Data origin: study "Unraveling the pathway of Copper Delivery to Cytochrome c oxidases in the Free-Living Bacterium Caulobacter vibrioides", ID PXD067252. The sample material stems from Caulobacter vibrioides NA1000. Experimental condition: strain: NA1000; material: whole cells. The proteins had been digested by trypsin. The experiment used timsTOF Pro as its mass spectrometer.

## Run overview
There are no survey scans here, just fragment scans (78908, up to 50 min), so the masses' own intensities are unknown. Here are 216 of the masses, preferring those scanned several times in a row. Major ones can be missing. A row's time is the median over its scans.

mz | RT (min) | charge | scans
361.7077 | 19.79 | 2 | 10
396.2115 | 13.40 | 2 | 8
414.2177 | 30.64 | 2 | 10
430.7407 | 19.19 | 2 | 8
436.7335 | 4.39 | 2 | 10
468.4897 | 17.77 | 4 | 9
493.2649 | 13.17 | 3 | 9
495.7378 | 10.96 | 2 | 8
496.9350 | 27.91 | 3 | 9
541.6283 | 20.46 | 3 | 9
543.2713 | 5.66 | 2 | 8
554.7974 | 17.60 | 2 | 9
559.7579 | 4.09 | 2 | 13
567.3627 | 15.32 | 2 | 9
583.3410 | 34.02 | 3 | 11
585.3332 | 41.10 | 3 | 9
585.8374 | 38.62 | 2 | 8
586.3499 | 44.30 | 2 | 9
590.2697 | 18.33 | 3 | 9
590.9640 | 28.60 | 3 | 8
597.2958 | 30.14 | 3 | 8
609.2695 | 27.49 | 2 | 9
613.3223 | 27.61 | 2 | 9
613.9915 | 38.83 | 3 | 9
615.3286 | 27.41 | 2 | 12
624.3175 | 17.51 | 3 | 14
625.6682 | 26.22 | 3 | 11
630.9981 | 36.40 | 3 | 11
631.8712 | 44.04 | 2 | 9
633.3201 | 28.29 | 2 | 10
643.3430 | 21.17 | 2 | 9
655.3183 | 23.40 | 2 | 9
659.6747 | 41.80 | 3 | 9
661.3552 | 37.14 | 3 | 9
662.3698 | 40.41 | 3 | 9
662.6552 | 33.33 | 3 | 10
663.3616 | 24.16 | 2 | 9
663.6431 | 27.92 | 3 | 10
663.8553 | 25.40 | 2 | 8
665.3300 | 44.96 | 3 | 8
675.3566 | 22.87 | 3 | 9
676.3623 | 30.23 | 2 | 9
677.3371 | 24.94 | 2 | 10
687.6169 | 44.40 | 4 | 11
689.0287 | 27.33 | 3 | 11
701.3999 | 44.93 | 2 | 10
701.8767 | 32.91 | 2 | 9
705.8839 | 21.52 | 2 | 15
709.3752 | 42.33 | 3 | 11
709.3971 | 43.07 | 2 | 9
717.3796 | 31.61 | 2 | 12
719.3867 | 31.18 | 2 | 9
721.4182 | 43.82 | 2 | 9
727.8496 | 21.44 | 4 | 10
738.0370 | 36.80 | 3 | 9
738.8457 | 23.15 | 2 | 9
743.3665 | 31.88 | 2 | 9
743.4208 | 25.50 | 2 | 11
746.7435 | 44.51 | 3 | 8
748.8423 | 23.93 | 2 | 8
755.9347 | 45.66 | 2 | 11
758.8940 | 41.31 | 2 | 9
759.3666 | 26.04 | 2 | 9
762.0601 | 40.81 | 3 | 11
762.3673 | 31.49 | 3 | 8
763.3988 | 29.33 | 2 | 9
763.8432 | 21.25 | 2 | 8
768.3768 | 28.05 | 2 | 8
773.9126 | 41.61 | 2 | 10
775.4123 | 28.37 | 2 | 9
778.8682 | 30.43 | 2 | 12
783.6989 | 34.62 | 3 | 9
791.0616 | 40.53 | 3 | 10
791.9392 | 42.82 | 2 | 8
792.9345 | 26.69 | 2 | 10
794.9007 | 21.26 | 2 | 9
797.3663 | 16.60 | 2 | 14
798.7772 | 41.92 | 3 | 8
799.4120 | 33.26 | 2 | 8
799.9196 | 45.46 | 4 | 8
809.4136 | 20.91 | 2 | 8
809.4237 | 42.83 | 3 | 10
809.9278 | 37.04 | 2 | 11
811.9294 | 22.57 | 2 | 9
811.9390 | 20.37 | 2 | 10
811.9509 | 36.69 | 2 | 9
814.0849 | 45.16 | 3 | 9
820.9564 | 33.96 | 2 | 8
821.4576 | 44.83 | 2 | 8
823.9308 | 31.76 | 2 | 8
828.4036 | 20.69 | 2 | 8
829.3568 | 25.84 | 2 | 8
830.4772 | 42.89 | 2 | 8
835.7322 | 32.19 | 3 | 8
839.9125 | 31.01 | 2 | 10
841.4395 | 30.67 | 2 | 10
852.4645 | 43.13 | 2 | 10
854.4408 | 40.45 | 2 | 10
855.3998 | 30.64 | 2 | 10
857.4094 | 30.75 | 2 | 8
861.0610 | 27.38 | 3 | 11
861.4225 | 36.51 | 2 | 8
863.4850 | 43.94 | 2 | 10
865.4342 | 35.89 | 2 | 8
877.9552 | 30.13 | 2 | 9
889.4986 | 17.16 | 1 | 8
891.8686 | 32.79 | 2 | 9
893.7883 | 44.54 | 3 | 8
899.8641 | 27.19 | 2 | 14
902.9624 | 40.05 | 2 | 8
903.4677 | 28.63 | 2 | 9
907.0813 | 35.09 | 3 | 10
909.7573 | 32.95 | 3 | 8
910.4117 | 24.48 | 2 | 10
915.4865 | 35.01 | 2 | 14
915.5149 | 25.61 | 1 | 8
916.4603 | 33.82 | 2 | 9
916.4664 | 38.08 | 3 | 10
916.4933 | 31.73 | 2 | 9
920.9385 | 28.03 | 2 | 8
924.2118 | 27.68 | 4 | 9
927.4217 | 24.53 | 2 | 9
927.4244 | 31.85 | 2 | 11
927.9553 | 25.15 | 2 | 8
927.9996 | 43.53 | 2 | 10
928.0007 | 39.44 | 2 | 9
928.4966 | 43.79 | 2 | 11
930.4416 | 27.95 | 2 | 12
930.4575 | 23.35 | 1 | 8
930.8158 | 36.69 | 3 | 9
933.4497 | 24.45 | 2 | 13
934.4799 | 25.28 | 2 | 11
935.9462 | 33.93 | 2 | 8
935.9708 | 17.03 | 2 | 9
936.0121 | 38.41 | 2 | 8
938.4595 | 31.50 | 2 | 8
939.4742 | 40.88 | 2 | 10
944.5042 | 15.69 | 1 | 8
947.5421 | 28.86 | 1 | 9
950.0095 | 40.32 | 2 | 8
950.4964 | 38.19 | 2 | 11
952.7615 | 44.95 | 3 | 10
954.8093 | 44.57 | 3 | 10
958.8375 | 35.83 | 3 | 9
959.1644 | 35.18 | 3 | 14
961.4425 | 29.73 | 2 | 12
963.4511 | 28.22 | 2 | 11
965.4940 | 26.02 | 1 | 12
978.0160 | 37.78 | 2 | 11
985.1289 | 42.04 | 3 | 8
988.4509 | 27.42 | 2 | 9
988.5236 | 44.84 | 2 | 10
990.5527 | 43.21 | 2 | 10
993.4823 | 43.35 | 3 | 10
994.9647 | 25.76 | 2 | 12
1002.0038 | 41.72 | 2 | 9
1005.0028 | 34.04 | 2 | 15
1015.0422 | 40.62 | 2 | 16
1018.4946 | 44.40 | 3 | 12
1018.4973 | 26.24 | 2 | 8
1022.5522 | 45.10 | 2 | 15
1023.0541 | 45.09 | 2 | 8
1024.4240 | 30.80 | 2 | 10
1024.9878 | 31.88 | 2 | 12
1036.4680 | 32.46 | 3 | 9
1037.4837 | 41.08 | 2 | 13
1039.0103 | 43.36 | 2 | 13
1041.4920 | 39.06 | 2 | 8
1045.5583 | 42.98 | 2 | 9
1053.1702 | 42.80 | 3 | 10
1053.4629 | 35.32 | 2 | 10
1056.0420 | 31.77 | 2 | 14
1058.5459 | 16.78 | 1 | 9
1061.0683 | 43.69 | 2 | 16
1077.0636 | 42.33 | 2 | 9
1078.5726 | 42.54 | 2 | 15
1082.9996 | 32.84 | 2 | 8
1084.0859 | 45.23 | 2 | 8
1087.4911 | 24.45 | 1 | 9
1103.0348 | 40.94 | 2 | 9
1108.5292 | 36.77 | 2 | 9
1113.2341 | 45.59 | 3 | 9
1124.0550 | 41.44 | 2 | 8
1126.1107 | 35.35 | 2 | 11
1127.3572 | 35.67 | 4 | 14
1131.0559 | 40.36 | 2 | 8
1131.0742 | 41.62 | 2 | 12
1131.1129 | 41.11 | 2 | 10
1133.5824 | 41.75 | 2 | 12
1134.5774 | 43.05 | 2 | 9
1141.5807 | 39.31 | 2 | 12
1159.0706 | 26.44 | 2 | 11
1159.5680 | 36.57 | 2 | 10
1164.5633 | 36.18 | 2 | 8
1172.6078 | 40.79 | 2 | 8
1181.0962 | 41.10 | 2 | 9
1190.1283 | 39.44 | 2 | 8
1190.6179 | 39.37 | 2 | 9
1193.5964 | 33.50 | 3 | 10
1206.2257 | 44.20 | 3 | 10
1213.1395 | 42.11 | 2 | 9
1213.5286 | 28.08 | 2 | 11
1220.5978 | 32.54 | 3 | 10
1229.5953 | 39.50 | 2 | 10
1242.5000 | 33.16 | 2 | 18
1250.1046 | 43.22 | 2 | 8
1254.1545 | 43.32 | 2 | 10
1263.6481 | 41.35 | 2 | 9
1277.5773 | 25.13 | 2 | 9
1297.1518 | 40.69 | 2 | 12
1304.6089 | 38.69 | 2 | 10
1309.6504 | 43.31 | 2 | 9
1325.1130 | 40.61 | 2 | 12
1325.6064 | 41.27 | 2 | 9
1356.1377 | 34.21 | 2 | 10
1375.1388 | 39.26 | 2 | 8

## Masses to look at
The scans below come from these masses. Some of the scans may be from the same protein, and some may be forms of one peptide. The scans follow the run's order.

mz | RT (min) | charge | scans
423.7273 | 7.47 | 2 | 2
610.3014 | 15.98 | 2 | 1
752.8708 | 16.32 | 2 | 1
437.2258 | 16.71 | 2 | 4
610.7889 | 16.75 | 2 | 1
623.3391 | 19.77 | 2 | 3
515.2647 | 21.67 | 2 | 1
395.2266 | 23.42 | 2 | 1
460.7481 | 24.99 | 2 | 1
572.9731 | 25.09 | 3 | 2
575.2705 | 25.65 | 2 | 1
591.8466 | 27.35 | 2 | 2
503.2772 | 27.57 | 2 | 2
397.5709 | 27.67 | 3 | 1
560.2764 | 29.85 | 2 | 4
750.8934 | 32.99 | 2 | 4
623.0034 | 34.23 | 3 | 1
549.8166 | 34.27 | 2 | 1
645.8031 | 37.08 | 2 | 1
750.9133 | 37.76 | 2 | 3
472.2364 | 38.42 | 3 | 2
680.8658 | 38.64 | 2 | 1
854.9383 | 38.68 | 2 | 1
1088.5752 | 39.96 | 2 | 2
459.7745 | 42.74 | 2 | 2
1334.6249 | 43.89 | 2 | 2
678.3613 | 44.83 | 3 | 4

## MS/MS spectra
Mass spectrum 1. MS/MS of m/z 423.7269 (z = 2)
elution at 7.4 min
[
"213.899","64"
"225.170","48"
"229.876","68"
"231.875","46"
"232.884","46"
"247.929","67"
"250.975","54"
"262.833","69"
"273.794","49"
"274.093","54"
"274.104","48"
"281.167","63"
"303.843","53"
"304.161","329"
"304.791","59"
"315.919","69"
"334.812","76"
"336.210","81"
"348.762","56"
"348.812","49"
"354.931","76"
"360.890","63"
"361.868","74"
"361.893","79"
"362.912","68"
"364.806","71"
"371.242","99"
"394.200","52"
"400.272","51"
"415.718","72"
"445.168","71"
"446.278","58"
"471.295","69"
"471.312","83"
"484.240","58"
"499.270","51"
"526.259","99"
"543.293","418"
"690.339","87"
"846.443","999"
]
Peaks accounted for: 274.10: int TGD; 304.16: y2+; 371.24: b3+; 526.26: b5-NH3+; 543.29: b5+; 690.34: y6+; 846.44: parent+
Candidate: RLTGDER - good
From: Bifunctional uridylyltransferase/uridylyl-removing enzyme (glnD, B8GWX0)

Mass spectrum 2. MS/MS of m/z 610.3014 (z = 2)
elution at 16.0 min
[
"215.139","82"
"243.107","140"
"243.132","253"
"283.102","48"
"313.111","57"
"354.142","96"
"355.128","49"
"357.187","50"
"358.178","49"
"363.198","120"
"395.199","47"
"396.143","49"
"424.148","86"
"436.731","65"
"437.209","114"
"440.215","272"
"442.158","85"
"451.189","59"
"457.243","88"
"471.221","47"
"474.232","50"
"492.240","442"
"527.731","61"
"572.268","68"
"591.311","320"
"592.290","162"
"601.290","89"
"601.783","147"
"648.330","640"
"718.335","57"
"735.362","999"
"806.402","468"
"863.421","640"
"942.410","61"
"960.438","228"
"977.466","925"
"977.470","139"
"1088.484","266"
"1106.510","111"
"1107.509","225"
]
Peaks accounted for: 215.14: a2+; 243.11: int NGA; 243.13: b2+; 363.20: y3+; 474.23: y4-H2O+; 492.24: y4+; 572.27: b6+; 591.31: y5+; 601.29: parent-H2O++; 601.78: parent-NH3++; 648.33: y6+; 718.34: y7-NH3+; 735.36: y7+; 806.40: y8+; 863.42: y9+; 960.44: y10-NH3+; 977.47: y10+; 1088.48: y11-H2O+; 1106.51: y11+
Candidate: LENGASGVETSR - firm
From: Bifunctional uridylyltransferase/uridylyl-removing enzyme (glnD, B8GWX0)

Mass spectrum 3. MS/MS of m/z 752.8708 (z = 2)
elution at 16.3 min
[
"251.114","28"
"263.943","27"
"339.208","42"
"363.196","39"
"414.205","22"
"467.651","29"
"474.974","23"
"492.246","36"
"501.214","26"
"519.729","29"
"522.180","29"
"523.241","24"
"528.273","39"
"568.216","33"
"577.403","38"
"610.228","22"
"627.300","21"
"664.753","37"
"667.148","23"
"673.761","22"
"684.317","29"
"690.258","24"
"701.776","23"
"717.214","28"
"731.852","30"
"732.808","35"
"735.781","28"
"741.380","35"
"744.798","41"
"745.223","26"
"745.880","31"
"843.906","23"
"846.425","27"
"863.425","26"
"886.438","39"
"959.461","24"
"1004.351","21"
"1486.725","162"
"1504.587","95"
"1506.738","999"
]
Against scan 2, this peptide measures about 285.14 Da heavier. The peaks in common include that scan's y3+, y4+ and y9+. Moved by the same mass: that scan's b2+ to 528.27 (b4+ here).
Peaks accounted for: 363.20: y3+; 492.25: y4+; 528.27: b4+; 863.43: y9+; 959.46: y10-H2O+
Candidate: ERLENGASGVETSR - good
From: Bifunctional uridylyltransferase/uridylyl-removing enzyme (glnD, B8GWX0)

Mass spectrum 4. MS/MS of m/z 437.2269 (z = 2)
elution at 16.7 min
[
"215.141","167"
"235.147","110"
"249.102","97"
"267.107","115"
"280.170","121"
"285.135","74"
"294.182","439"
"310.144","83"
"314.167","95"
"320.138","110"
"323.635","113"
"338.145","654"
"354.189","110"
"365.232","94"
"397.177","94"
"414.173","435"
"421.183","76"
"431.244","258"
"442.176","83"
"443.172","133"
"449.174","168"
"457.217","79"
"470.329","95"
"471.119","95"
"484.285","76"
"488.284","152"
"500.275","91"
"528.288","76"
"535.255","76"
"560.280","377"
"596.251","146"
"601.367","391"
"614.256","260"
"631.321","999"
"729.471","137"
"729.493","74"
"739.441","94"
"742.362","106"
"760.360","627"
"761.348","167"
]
Peaks accounted for: 215.14: a2+; 294.18: y2+; 314.17: b3+; 320.14: int AEH-H2O; 338.15: int AEH; 431.24: y3+; 560.28: y4+; 631.32: y5+; 742.36: y6-H2O+; 760.36: y6+
Candidate: LEAEHFK - firm
From: Bifunctional uridylyltransferase/uridylyl-removing enzyme (glnD, B8GWX0)

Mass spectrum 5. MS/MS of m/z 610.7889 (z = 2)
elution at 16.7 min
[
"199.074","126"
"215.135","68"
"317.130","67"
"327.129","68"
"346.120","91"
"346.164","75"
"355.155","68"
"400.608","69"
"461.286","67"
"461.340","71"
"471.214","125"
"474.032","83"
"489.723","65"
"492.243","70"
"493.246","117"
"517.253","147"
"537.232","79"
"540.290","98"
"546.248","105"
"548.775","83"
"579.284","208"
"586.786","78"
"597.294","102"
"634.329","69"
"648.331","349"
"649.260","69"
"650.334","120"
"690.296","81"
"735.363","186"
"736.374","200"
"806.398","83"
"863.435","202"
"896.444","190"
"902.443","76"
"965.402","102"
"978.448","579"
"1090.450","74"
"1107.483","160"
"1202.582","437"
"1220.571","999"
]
Against scan 2, this peptide measures about 0.98 Da heavier. Recurring here: that scan's y4+, y6+, y7+, y8+ and y9+. Moved by the same mass: that scan's y10+ to 978.45, y11+ to 1107.48.
Peaks accounted for: 215.14: a2+; 489.72: y10++; 492.24: y4+; 648.33: y6+; 735.36: y7+; 806.40: y8+; 863.44: y9+; 978.45: y10+; 1090.45: y11-NH3+; 1107.48: y11+; 1220.57: parent+
Candidate: LEN(deam)GASGVETSR - firm
From: Bifunctional uridylyltransferase/uridylyl-removing enzyme (glnD, B8GWX0)

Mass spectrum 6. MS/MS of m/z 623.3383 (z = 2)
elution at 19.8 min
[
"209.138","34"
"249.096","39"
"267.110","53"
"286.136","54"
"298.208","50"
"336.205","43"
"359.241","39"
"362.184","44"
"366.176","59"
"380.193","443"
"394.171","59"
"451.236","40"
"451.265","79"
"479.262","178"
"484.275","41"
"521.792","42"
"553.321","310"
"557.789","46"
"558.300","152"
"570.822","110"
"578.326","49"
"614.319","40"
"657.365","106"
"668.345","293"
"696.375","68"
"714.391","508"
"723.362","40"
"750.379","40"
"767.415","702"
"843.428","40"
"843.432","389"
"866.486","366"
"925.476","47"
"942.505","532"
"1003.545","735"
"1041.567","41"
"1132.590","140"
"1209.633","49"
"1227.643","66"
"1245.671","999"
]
Peaks accounted for: 249.10: int EH-H2O; 267.11: int EH; 336.21: int HVV; 359.24: y3+; 362.18: b3-H2O+; 366.18: int EHV; 380.19: b3+; 451.27: a4+; 479.26: b4+; 553.32: y5+; 557.79: y10-H2O++; 578.33: b5+; 668.35: y6+; 750.38: b7+; 767.42: y7+; 866.49: y8+; 1003.55: y9+; 1132.59: y10+; 1245.67: parent+
Candidate: LEHVVDGHALR - firm
From: Bifunctional uridylyltransferase/uridylyl-removing enzyme (glnD, B8GWX0)

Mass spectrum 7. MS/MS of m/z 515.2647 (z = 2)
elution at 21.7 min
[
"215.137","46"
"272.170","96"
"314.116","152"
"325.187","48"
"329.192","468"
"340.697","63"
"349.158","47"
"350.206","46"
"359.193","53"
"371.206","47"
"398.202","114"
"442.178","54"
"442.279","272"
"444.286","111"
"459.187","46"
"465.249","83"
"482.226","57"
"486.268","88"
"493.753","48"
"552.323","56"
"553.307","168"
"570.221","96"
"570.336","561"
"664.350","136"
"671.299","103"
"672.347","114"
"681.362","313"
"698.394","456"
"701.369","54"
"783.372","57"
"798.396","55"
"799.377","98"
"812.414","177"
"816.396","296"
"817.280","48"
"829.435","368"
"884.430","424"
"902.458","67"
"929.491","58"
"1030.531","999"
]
Peaks accounted for: 272.17: y2+; 314.12: b3-H2O+; 329.19: y3+; 442.18: b4-H2O+; 442.28: y4+; 553.31: y5-NH3+; 570.34: y5+; 681.36: y6-NH3+; 698.39: y6+; 812.41: y7-NH3+; 829.44: y7+
Candidate: EAMQQLGPR - firm
From: Protein tyrosine phosphatase CtpA (ctpA, A0A0H3C5L5)
Likely also present: TLDRWPDK [z=2] - 215.14: b2+; 359.19: y3+; 486.27: b4+; 672.35: b5+; 701.37: y5+; 816.40: y6+; 884.43: b7+

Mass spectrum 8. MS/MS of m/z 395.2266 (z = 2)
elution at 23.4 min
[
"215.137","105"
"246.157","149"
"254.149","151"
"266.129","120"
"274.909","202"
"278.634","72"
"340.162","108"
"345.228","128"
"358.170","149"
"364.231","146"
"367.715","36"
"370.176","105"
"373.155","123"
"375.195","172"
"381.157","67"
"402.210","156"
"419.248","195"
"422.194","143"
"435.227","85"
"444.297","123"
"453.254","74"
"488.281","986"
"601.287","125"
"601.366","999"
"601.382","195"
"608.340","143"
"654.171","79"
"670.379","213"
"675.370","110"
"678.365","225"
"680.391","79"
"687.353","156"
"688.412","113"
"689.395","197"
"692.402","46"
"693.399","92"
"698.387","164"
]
Peaks accounted for: 246.16: y2+; 358.17: y3-NH3+; 375.20: y3+; 488.28: y4+; 601.37: y5+; 670.38: y6-H2O+; 688.41: y6+
Candidate: TSILEAR - firm
From: Bifunctional uridylyltransferase/uridylyl-removing enzyme (glnD, B8GWX0)

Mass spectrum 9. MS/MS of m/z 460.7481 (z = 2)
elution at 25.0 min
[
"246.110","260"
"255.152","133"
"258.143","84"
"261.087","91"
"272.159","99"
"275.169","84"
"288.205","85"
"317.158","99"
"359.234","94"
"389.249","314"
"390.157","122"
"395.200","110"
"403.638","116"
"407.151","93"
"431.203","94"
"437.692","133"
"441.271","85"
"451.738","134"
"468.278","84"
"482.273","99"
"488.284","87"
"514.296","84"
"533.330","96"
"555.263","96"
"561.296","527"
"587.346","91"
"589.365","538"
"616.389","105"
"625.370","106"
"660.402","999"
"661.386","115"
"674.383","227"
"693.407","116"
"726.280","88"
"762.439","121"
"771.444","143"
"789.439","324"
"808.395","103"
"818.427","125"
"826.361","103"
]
Peaks accounted for: 261.09: b2+; 272.16: int ATV; 389.25: y3+; 451.74: parent-H2O++; 589.37: y5+; 660.40: y6+; 771.44: y7-H2O+; 789.44: y7+
Candidate: MEATVLTR - firm
From: Glucosamine-6-phosphate deaminase (CCNA_00453, A0A0H3C5F8)

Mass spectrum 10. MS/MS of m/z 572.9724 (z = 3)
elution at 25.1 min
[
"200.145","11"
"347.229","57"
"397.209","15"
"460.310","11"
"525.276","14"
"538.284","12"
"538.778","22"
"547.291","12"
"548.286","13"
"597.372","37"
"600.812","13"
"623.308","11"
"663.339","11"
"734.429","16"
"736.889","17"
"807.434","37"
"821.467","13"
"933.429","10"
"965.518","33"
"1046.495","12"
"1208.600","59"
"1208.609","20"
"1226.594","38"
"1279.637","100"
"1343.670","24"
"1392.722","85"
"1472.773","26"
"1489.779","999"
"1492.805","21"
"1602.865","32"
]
Peaks accounted for: nothing assigned
Candidate: unidentified

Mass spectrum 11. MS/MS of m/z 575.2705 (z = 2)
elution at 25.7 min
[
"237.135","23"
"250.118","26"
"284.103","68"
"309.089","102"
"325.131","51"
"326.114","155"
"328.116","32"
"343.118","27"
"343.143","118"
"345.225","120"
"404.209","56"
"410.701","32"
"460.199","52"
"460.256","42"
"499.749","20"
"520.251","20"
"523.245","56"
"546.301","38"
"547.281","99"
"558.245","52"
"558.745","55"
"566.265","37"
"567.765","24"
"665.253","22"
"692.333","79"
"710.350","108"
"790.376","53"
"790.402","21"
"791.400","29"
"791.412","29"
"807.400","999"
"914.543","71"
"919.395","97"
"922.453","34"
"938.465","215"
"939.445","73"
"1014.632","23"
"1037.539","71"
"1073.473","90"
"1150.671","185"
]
Peaks accounted for: 325.13: b3-H2O+; 326.11: b3-NH3+; 343.14: b3+; 345.23: y3+; 404.21: y7++; 460.26: y4+; 547.28: y5+; 566.27: parent-H2O++; 692.33: y6-H2O+; 710.35: y6+; 790.38: y7-NH3+; 807.40: y7+
Candidate: NPMPYSDAVR - firm
From: Feruloyl-CoA synthetase (CCNA_00395, A0A0H3C4G9)

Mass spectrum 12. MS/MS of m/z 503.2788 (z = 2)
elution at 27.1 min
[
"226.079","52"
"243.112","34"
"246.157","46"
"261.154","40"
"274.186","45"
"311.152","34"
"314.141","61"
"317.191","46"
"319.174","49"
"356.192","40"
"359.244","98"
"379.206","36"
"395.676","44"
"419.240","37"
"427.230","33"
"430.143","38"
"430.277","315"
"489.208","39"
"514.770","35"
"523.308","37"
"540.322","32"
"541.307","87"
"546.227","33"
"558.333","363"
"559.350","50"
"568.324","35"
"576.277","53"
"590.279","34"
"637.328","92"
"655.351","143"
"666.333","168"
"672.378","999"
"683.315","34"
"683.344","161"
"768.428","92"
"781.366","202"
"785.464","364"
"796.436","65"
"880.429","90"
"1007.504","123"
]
Peaks accounted for: 246.16: y2+; 356.19: int INQ; 359.24: y3+; 427.23: int INQA; 430.28: y4+; 541.31: y5-NH3+; 558.33: y5+; 576.28: b5+; 655.35: y6-NH3+; 672.38: y6+; 768.43: y7-NH3+; 785.46: y7+
Candidate: GYINQALAR - firm
From: Feruloyl-CoA synthetase (CCNA_00395, A0A0H3C4G9)

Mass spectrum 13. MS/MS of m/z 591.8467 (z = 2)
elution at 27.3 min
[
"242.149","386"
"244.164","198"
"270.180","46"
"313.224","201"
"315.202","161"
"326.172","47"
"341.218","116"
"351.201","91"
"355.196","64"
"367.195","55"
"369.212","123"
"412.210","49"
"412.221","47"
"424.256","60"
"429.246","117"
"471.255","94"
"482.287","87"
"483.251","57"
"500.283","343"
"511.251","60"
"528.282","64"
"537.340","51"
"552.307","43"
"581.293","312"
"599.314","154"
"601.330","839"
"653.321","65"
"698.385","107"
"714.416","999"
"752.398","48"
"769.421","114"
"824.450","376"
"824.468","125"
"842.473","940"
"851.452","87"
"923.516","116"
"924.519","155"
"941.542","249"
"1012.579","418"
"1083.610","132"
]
Peaks accounted for: 242.15: b3+; 244.16: y2+; 313.22: a4+; 315.20: y3+; 341.22: b4+; 412.22: y4-NH3+; 429.25: y4+; 483.25: y5-NH3+; 500.28: y5+; 601.33: y6+; 714.42: y7+; 824.47: y8-H2O+; 842.47: y8+; 924.52: y9-NH3+; 941.54: y9+; 1012.58: y10+; 1083.61: y11+
Candidate: VAAVQLTANAPK - firm
From: Glucosamine-6-phosphate deaminase (CCNA_00453, A0A0H3C5F8)

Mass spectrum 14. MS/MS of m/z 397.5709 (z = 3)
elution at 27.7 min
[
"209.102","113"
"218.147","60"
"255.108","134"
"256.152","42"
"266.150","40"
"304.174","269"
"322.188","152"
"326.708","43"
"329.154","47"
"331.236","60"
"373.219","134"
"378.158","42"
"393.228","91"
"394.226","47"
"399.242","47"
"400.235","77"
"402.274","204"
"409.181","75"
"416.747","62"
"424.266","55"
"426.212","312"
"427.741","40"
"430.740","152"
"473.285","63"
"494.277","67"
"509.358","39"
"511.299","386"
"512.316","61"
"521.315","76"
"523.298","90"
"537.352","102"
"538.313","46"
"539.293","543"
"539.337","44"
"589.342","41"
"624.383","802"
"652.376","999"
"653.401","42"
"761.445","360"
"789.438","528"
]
Peaks accounted for: 209.10: int HA; 218.15: y2+; 255.11: b2-NH3+; 322.19: int LHA; 326.71: y6++; 331.24: y3+; 393.23: int HALA; 402.27: y4+; 409.18: b4-NH3+; 424.27: int RPGL; 426.21: b4+; 430.74: b8++; 511.30: a5+; 539.29: b5+; 539.34: y5+; 624.38: a6+; 652.38: b6+; 761.45: a7+; 789.44: b7+
Candidate: DRPGLLHALAK - firm
From: Bifunctional uridylyltransferase/uridylyl-removing enzyme (glnD, B8GWX0)

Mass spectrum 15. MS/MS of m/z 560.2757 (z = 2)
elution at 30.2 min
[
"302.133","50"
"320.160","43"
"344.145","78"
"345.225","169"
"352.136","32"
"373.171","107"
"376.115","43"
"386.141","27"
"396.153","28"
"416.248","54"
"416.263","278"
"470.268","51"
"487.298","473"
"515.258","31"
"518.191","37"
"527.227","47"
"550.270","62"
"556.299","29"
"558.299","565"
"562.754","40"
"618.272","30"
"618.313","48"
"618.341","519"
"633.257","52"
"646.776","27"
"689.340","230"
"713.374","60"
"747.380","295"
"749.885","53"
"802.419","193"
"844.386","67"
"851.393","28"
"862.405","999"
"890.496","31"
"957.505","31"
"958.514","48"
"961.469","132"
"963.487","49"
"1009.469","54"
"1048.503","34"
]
Peaks accounted for: 302.13: int SVD; 344.15: int VDE; 345.23: y3+; 373.17: b4+; 376.12: int DEM; 416.26: y4+; 470.27: y5-NH3+; 487.30: y5+; 618.34: y6+; 633.26: b6+; 747.38: y7+; 844.39: y8-H2O+; 862.41: y8+; 961.47: y9+; 1048.50: y10+
Candidate: ASVDEMAAGLR - firm
From: Glucosamine-6-phosphate deaminase (CCNA_00453, A0A0H3C5F8)

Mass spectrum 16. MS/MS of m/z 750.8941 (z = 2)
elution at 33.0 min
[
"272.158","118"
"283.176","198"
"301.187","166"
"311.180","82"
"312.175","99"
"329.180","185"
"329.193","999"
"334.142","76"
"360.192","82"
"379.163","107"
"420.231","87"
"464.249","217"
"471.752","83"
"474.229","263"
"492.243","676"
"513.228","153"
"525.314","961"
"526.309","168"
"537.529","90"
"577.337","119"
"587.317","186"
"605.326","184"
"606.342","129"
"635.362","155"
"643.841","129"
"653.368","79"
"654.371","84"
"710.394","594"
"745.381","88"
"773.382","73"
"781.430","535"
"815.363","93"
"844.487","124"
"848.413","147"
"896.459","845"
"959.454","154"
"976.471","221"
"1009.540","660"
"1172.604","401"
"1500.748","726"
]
Peaks accounted for: 272.16: int GTL; 301.19: a4+; 311.18: y3-H2O+; 329.18: b4+; 329.19: y3+; 464.25: a5+; 474.23: b5-H2O+; 492.24: b5+; 525.31: y5+; 577.34: a6+; 587.32: b6-H2O+; 605.33: b6+; 653.37: y6+; 710.39: y7+; 773.38: b8-H2O+; 781.43: y8+; 848.41: b9+; 896.46: y9+; 959.45: b10-NH3+; 976.47: b10+; 1009.54: y10+; 1172.60: b12+
Candidate: GGTLYIDAGQPVPGR - firm
From: Feruloyl-CoA synthetase (CCNA_00395, A0A0H3C4G9)

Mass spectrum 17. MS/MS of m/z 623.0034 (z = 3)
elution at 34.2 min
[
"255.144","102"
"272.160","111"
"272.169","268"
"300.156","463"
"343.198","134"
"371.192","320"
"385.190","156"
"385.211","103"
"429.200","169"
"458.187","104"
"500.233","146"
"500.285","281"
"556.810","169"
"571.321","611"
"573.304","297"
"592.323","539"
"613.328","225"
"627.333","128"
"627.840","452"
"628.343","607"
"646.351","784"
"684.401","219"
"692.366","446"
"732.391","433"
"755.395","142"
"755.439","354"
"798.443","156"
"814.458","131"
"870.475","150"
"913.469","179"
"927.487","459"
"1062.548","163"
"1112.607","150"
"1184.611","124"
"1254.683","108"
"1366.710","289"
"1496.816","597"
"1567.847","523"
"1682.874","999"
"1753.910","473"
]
Peaks accounted for: 255.14: y2-NH3+; 272.16: a3+; 272.17: y2+; 300.16: b3+; 343.20: a4+; 371.19: b4+; 385.21: int ALEA; 429.20: int DALE; 500.29: y4+; 556.81: y11++; 571.32: y5+; 592.32: y12++; 613.33: b6+; 627.84: y13++; 628.34: y13++ M+1; 684.40: y6+; 692.37: y14++; 755.40: b8+; 755.44: y7+; 870.48: y8+; 927.49: y9+; 1112.61: y11+; 1254.68: y13+; 1366.71: y14-NH3+; 1496.82: y15+; 1567.85: y16+; 1682.87: y17+; 1753.91: y18+
Candidate: LADALEAAGKGDALAVEPR - firm
From: Bifunctional uridylyltransferase/uridylyl-removing enzyme (glnD, B8GWX0)

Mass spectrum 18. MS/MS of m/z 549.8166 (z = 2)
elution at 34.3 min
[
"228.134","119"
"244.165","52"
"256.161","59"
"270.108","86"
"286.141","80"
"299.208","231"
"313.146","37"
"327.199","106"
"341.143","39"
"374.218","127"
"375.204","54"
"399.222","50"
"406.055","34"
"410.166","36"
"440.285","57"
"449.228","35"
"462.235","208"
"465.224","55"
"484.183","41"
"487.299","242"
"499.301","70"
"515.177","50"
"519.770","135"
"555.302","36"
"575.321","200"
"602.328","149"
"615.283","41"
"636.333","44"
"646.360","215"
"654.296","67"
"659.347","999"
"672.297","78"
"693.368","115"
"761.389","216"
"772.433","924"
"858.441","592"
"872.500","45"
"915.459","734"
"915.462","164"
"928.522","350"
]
Peaks accounted for: 228.13: b3+; 286.14: int IGD; 299.21: a4+; 327.20: b4+; 374.22: y4+; 399.22: int IGDI; 440.29: b5+; 487.30: y5+; 602.33: y6+; 659.35: y7+; 772.43: y8+; 928.52: y10+
Candidate: AVGVIGDIAAGR - firm
From: Bifunctional uridylyltransferase/uridylyl-removing enzyme (glnD, B8GWX0)
Likely also present: ALGPDALSMPK [z=2] - 244.17: y2+; 375.20: y3+; 462.24: y4+; 575.32: y5+; 646.36: y6+; 761.39: y7+; 858.44: y8+; 915.46: y9+

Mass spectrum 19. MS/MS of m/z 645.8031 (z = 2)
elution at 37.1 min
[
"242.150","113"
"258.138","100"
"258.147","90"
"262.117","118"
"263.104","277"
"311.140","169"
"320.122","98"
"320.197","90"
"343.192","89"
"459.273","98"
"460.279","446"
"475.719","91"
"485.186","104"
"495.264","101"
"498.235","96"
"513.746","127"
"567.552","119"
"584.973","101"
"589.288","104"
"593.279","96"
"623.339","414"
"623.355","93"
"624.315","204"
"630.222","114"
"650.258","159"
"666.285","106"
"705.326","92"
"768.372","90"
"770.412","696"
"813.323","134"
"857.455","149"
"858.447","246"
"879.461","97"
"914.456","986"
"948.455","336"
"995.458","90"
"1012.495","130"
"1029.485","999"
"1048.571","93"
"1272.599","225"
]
Peaks accounted for: 258.15: y2-H2O+; 262.12: b3+; 263.10: int FD; 311.14: int FY; 320.12: int GFD; 460.28: y4+; 623.34: y5+; 650.26: b7-H2O+; 770.41: y6+; 813.32: b8-H2O+; 857.46: y7+; 914.46: y8+; 1029.49: y9+
Candidate: GGFDGSFYALEK - firm
From: Protein tyrosine phosphatase CtpA (ctpA, A0A0H3C5L5)

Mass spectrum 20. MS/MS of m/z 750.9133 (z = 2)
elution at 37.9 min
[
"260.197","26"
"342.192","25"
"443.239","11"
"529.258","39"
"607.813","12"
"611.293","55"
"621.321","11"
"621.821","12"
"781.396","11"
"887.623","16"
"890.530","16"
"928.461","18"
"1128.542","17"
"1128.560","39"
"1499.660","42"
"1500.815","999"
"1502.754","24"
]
Peaks accounted for: 260.20: y2+; 342.19: b3+; 529.26: b10++; 611.29: b6+; 621.32: b12++; 621.82: b12++ M+1; 781.40: b8+; 890.53: y8+; 928.46: b9+; 1128.54: b11+; 1500.82: parent+
Candidate: NARPGDVAFEALLK - firm
From: Feruloyl-CoA synthetase (CCNA_00395, A0A0H3C4G9)

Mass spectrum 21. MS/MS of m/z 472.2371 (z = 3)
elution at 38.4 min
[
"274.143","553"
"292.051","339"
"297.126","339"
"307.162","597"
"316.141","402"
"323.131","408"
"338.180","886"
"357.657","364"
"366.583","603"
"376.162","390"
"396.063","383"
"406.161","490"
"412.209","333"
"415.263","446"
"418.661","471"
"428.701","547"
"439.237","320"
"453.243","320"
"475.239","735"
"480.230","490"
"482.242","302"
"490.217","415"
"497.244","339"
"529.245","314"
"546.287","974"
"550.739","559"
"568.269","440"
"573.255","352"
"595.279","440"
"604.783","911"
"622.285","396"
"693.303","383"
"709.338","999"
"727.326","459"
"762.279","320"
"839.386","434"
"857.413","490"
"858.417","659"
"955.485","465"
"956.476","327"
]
Peaks accounted for: 338.18: y2+; 428.70: y6++; 475.24: y3+; 529.25: y4-NH3+; 546.29: y4+; 709.34: y5+; 839.39: y6-NH3+; 955.49: y7+
Candidate: AGIMSVFYAHYR - firm
From: Protein tyrosine phosphatase CtpA (ctpA, A0A0H3C5L5)

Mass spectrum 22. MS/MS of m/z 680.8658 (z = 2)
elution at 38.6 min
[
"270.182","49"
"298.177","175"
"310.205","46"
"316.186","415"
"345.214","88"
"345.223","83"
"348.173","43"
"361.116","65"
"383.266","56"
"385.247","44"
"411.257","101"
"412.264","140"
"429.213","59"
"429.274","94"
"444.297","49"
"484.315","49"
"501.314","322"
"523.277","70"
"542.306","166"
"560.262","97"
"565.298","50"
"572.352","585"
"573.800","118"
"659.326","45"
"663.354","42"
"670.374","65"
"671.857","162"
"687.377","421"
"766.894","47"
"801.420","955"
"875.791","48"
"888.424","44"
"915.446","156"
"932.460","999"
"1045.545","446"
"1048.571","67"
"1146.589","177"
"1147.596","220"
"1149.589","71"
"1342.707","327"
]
Peaks accounted for: 270.18: int GVL; 298.18: b3-H2O+; 316.19: b3+; 345.22: y3+; 361.12: int MND; 411.26: b4-H2O+; 429.27: b4+; 444.30: y4+; 501.31: y5+; 523.28: y10++; 542.31: b5-H2O+; 572.35: y6+; 573.80: y11++; 671.86: parent-H2O++; 687.38: y7+; 801.42: y8+; 932.46: y9+; 1045.55: y10+; 1146.59: y11+; 1147.60: y11+ M+1
Candidate: TLTLMNDAGVLGR - firm
From: Bifunctional uridylyltransferase/uridylyl-removing enzyme (glnD, B8GWX0)

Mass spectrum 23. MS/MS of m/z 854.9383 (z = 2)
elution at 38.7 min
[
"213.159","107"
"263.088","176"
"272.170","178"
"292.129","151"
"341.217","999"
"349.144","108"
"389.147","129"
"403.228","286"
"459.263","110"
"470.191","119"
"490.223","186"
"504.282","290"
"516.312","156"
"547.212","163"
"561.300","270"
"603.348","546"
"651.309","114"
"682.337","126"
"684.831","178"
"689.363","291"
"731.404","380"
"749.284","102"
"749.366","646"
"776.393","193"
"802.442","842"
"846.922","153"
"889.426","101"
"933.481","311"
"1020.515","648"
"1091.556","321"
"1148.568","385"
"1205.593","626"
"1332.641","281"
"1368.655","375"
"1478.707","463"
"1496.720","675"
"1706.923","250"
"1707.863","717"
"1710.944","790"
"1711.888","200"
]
Peaks accounted for: 213.16: b2+; 292.13: int QY; 341.22: b3+; 403.23: y3+; 504.28: b4+; 516.31: y4+; 561.30: b5+; 603.35: y5+; 684.83: y13++; 689.36: b7+; 731.40: y6+; 776.39: b8+; 802.44: y7+; 889.43: b9-H2O+; 933.48: y8+; 1020.52: y9+; 1091.56: y10+; 1148.57: y11+; 1205.59: y12+; 1368.66: y13+; 1478.71: y14-H2O+; 1496.72: y14+
Candidate: VLQYGGASMAQSILDR - firm
From: Feruloyl-CoA synthetase (CCNA_00395, A0A0H3C4G9)

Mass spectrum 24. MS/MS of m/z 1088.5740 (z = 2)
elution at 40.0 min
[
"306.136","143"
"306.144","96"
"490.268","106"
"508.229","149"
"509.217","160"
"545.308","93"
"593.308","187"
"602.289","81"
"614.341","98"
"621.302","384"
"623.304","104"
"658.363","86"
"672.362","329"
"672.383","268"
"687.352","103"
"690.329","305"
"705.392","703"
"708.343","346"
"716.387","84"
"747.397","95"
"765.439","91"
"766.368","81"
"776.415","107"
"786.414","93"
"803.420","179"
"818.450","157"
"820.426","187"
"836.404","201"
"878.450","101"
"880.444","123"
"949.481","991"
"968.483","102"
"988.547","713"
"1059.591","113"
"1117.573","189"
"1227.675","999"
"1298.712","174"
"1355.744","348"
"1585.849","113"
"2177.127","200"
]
Peaks accounted for: 306.14: int AYA; 490.27: b5+; 593.31: a6+; 614.34: y12++; 621.30: b6+; 690.33: b7-H2O+; 705.39: y6+; 708.34: b7+; 803.42: b8-H2O+; 878.45: b9+; 949.48: b10+; 988.55: y9+; 1059.59: y10+; 1117.57: b12+; 1227.68: y12+; 1298.71: y13+; 1355.74: y14+
Candidate: IAYAAMSLGAPAAPVSPQYGLK - good
From: Feruloyl-CoA synthetase (CCNA_00395, A0A0H3C4G9)

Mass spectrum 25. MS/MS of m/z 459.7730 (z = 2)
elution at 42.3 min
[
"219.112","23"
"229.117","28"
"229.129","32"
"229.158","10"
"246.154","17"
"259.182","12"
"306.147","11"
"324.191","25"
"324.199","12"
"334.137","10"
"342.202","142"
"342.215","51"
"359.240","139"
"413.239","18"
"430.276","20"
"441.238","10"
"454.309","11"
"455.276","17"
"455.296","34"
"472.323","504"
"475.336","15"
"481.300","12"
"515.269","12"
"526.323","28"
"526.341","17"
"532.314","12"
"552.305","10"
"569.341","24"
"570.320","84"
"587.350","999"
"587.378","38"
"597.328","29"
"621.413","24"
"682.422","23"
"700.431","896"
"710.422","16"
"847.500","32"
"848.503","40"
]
Peaks accounted for: 219.11: b2+; 229.12: int LD; 229.13: y2-NH3+; 246.15: y2+; 342.20: int LDL; 342.22: y3-NH3+; 359.24: y3+; 413.24: int DLLA; 454.31: y4-H2O+; 455.30: y4-NH3+; 472.32: y4+; 569.34: y5-H2O+; 570.32: y5-NH3+; 587.35: y5+; 682.42: y6-H2O+; 700.43: y6+; 847.50: y7+
Candidate: AFLDLLAR - firm
From: Bifunctional uridylyltransferase/uridylyl-removing enzyme (glnD, B8GWX0)

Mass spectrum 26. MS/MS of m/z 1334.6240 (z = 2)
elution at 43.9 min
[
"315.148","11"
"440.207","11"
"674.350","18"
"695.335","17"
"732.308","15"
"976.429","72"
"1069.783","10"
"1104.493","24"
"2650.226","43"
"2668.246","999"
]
Peaks accounted for: 695.34: b7-NH3+; 732.31: y6+; 976.43: y8+; 1104.49: y10+; 2668.25: parent+
Candidate: QGQALDVFYVQDVTGAPFGC(cam)ENPR - tentative
From: Bifunctional uridylyltransferase/uridylyl-removing enzyme (glnD, B8GWX0), if the peptide is right

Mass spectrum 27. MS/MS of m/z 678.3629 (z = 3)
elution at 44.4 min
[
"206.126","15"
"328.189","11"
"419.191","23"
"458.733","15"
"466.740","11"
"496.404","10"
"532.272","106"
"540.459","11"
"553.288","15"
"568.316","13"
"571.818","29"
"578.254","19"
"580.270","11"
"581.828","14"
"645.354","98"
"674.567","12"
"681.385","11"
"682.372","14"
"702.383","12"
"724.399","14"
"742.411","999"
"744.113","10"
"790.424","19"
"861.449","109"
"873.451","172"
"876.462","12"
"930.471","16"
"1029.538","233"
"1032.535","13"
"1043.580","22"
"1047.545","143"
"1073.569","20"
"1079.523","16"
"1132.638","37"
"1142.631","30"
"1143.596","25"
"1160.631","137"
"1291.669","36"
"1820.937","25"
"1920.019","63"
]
Peaks accounted for: 328.19: b3+; 419.19: y3+; 532.27: y4+; 571.82: b11-H2O++; 580.27: b5+; 645.35: y5+; 724.40: y6-H2O+; 742.41: y6+; 790.42: b7+; 861.45: b8+; 873.45: y7+; 1029.54: b10-H2O+; 1047.55: b10+; 1073.57: y9+; 1132.64: a11+; 1142.63: b11-H2O+; 1160.63: b11+; 1291.67: b12+; 1820.94: y16+; 1920.02: y17+
Candidate: LVDDHPLAVSIMPLIEDR - firm
From: Bifunctional uridylyltransferase/uridylyl-removing enzyme (glnD, B8GWX0)

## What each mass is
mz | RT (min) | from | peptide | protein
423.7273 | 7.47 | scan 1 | RLTGDER | glnD
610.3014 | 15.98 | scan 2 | LENGASGVETSR | glnD
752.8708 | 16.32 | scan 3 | ERLENGASGVETSR | glnD
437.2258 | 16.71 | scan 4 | LEAEHFK | glnD
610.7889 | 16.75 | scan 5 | LEN(deam)GASGVETSR | glnD
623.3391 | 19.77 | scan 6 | LEHVVDGHALR | glnD
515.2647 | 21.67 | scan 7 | EAMQQLGPR | ctpA
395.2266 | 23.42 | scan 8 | TSILEAR | glnD
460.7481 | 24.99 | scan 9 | MEATVLTR | Glucosamine-6-phosphate deaminase (A0A0H3C5F8)
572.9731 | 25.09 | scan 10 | unassigned | -
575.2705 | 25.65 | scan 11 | NPMPYSDAVR | Feruloyl-CoA synthetase (A0A0H3C4G9)
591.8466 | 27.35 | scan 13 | VAAVQLTANAPK | Glucosamine-6-phosphate deaminase (A0A0H3C5F8)
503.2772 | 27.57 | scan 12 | GYINQALAR | Feruloyl-CoA synthetase (A0A0H3C4G9)
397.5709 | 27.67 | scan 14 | DRPGLLHALAK | glnD
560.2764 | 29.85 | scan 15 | ASVDEMAAGLR | Glucosamine-6-phosphate deaminase (A0A0H3C5F8)
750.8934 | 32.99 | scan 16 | GGTLYIDAGQPVPGR | Feruloyl-CoA synthetase (A0A0H3C4G9)
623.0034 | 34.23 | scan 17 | LADALEAAGKGDALAVEPR | glnD
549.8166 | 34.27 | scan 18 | AVGVIGDIAAGR | glnD
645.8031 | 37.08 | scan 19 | GGFDGSFYALEK | ctpA
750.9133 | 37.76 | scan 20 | NARPGDVAFEALLK | Feruloyl-CoA synthetase (A0A0H3C4G9)
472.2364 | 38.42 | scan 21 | AGIMSVFYAHYR | ctpA
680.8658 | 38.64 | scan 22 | TLTLMNDAGVLGR | glnD
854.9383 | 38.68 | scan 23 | VLQYGGASMAQSILDR | Feruloyl-CoA synthetase (A0A0H3C4G9)
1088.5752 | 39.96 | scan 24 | IAYAAMSLGAPAAPVSPQYGLK | Feruloyl-CoA synthetase (A0A0H3C4G9)
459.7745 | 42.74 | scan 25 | AFLDLLAR | glnD
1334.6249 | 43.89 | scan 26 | QGQALDVFYVQDVTGAPFGC(cam)ENPR (uncertain) | glnD, if the peptide is right
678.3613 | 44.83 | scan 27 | LVDDHPLAVSIMPLIEDR | glnD

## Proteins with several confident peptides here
- Scans 1, 2, 3, 4, 5, 6, 8, 14, 17, 18, 22, 25 and 27: 12 peptides of Bifunctional uridylyltransferase/uridylyl-removing enzyme (glnD, B8GWX0). These scans cover residues 10-20, 58-71, 177-190, 353-359, 448-455, 462-474, 503-532, 801-819 and 855-865 of its 940 residues. Scan 26 may belong here too.
- Scans 7, 19 and 21: 3 peptides of Protein tyrosine phosphatase CtpA (ctpA, A0A0H3C5L5). These scans cover residues 68-79, 130-141 and 148-156 of its 221 residues.
- Scans 9, 13 and 15: 3 peptides of Glucosamine-6-phosphate deaminase (CCNA_00453, A0A0H3C5F8). These scans cover residues 1-8, 39-50 and 288-298 of its 363 residues.
- Scans 11, 12, 16, 20, 23 and 24: 6 peptides of Feruloyl-CoA synthetase (CCNA_00395, A0A0H3C4G9). These scans cover residues 34-43, 113-134, 180-193, 271-285, 331-346 and 566-574 of its 596 residues.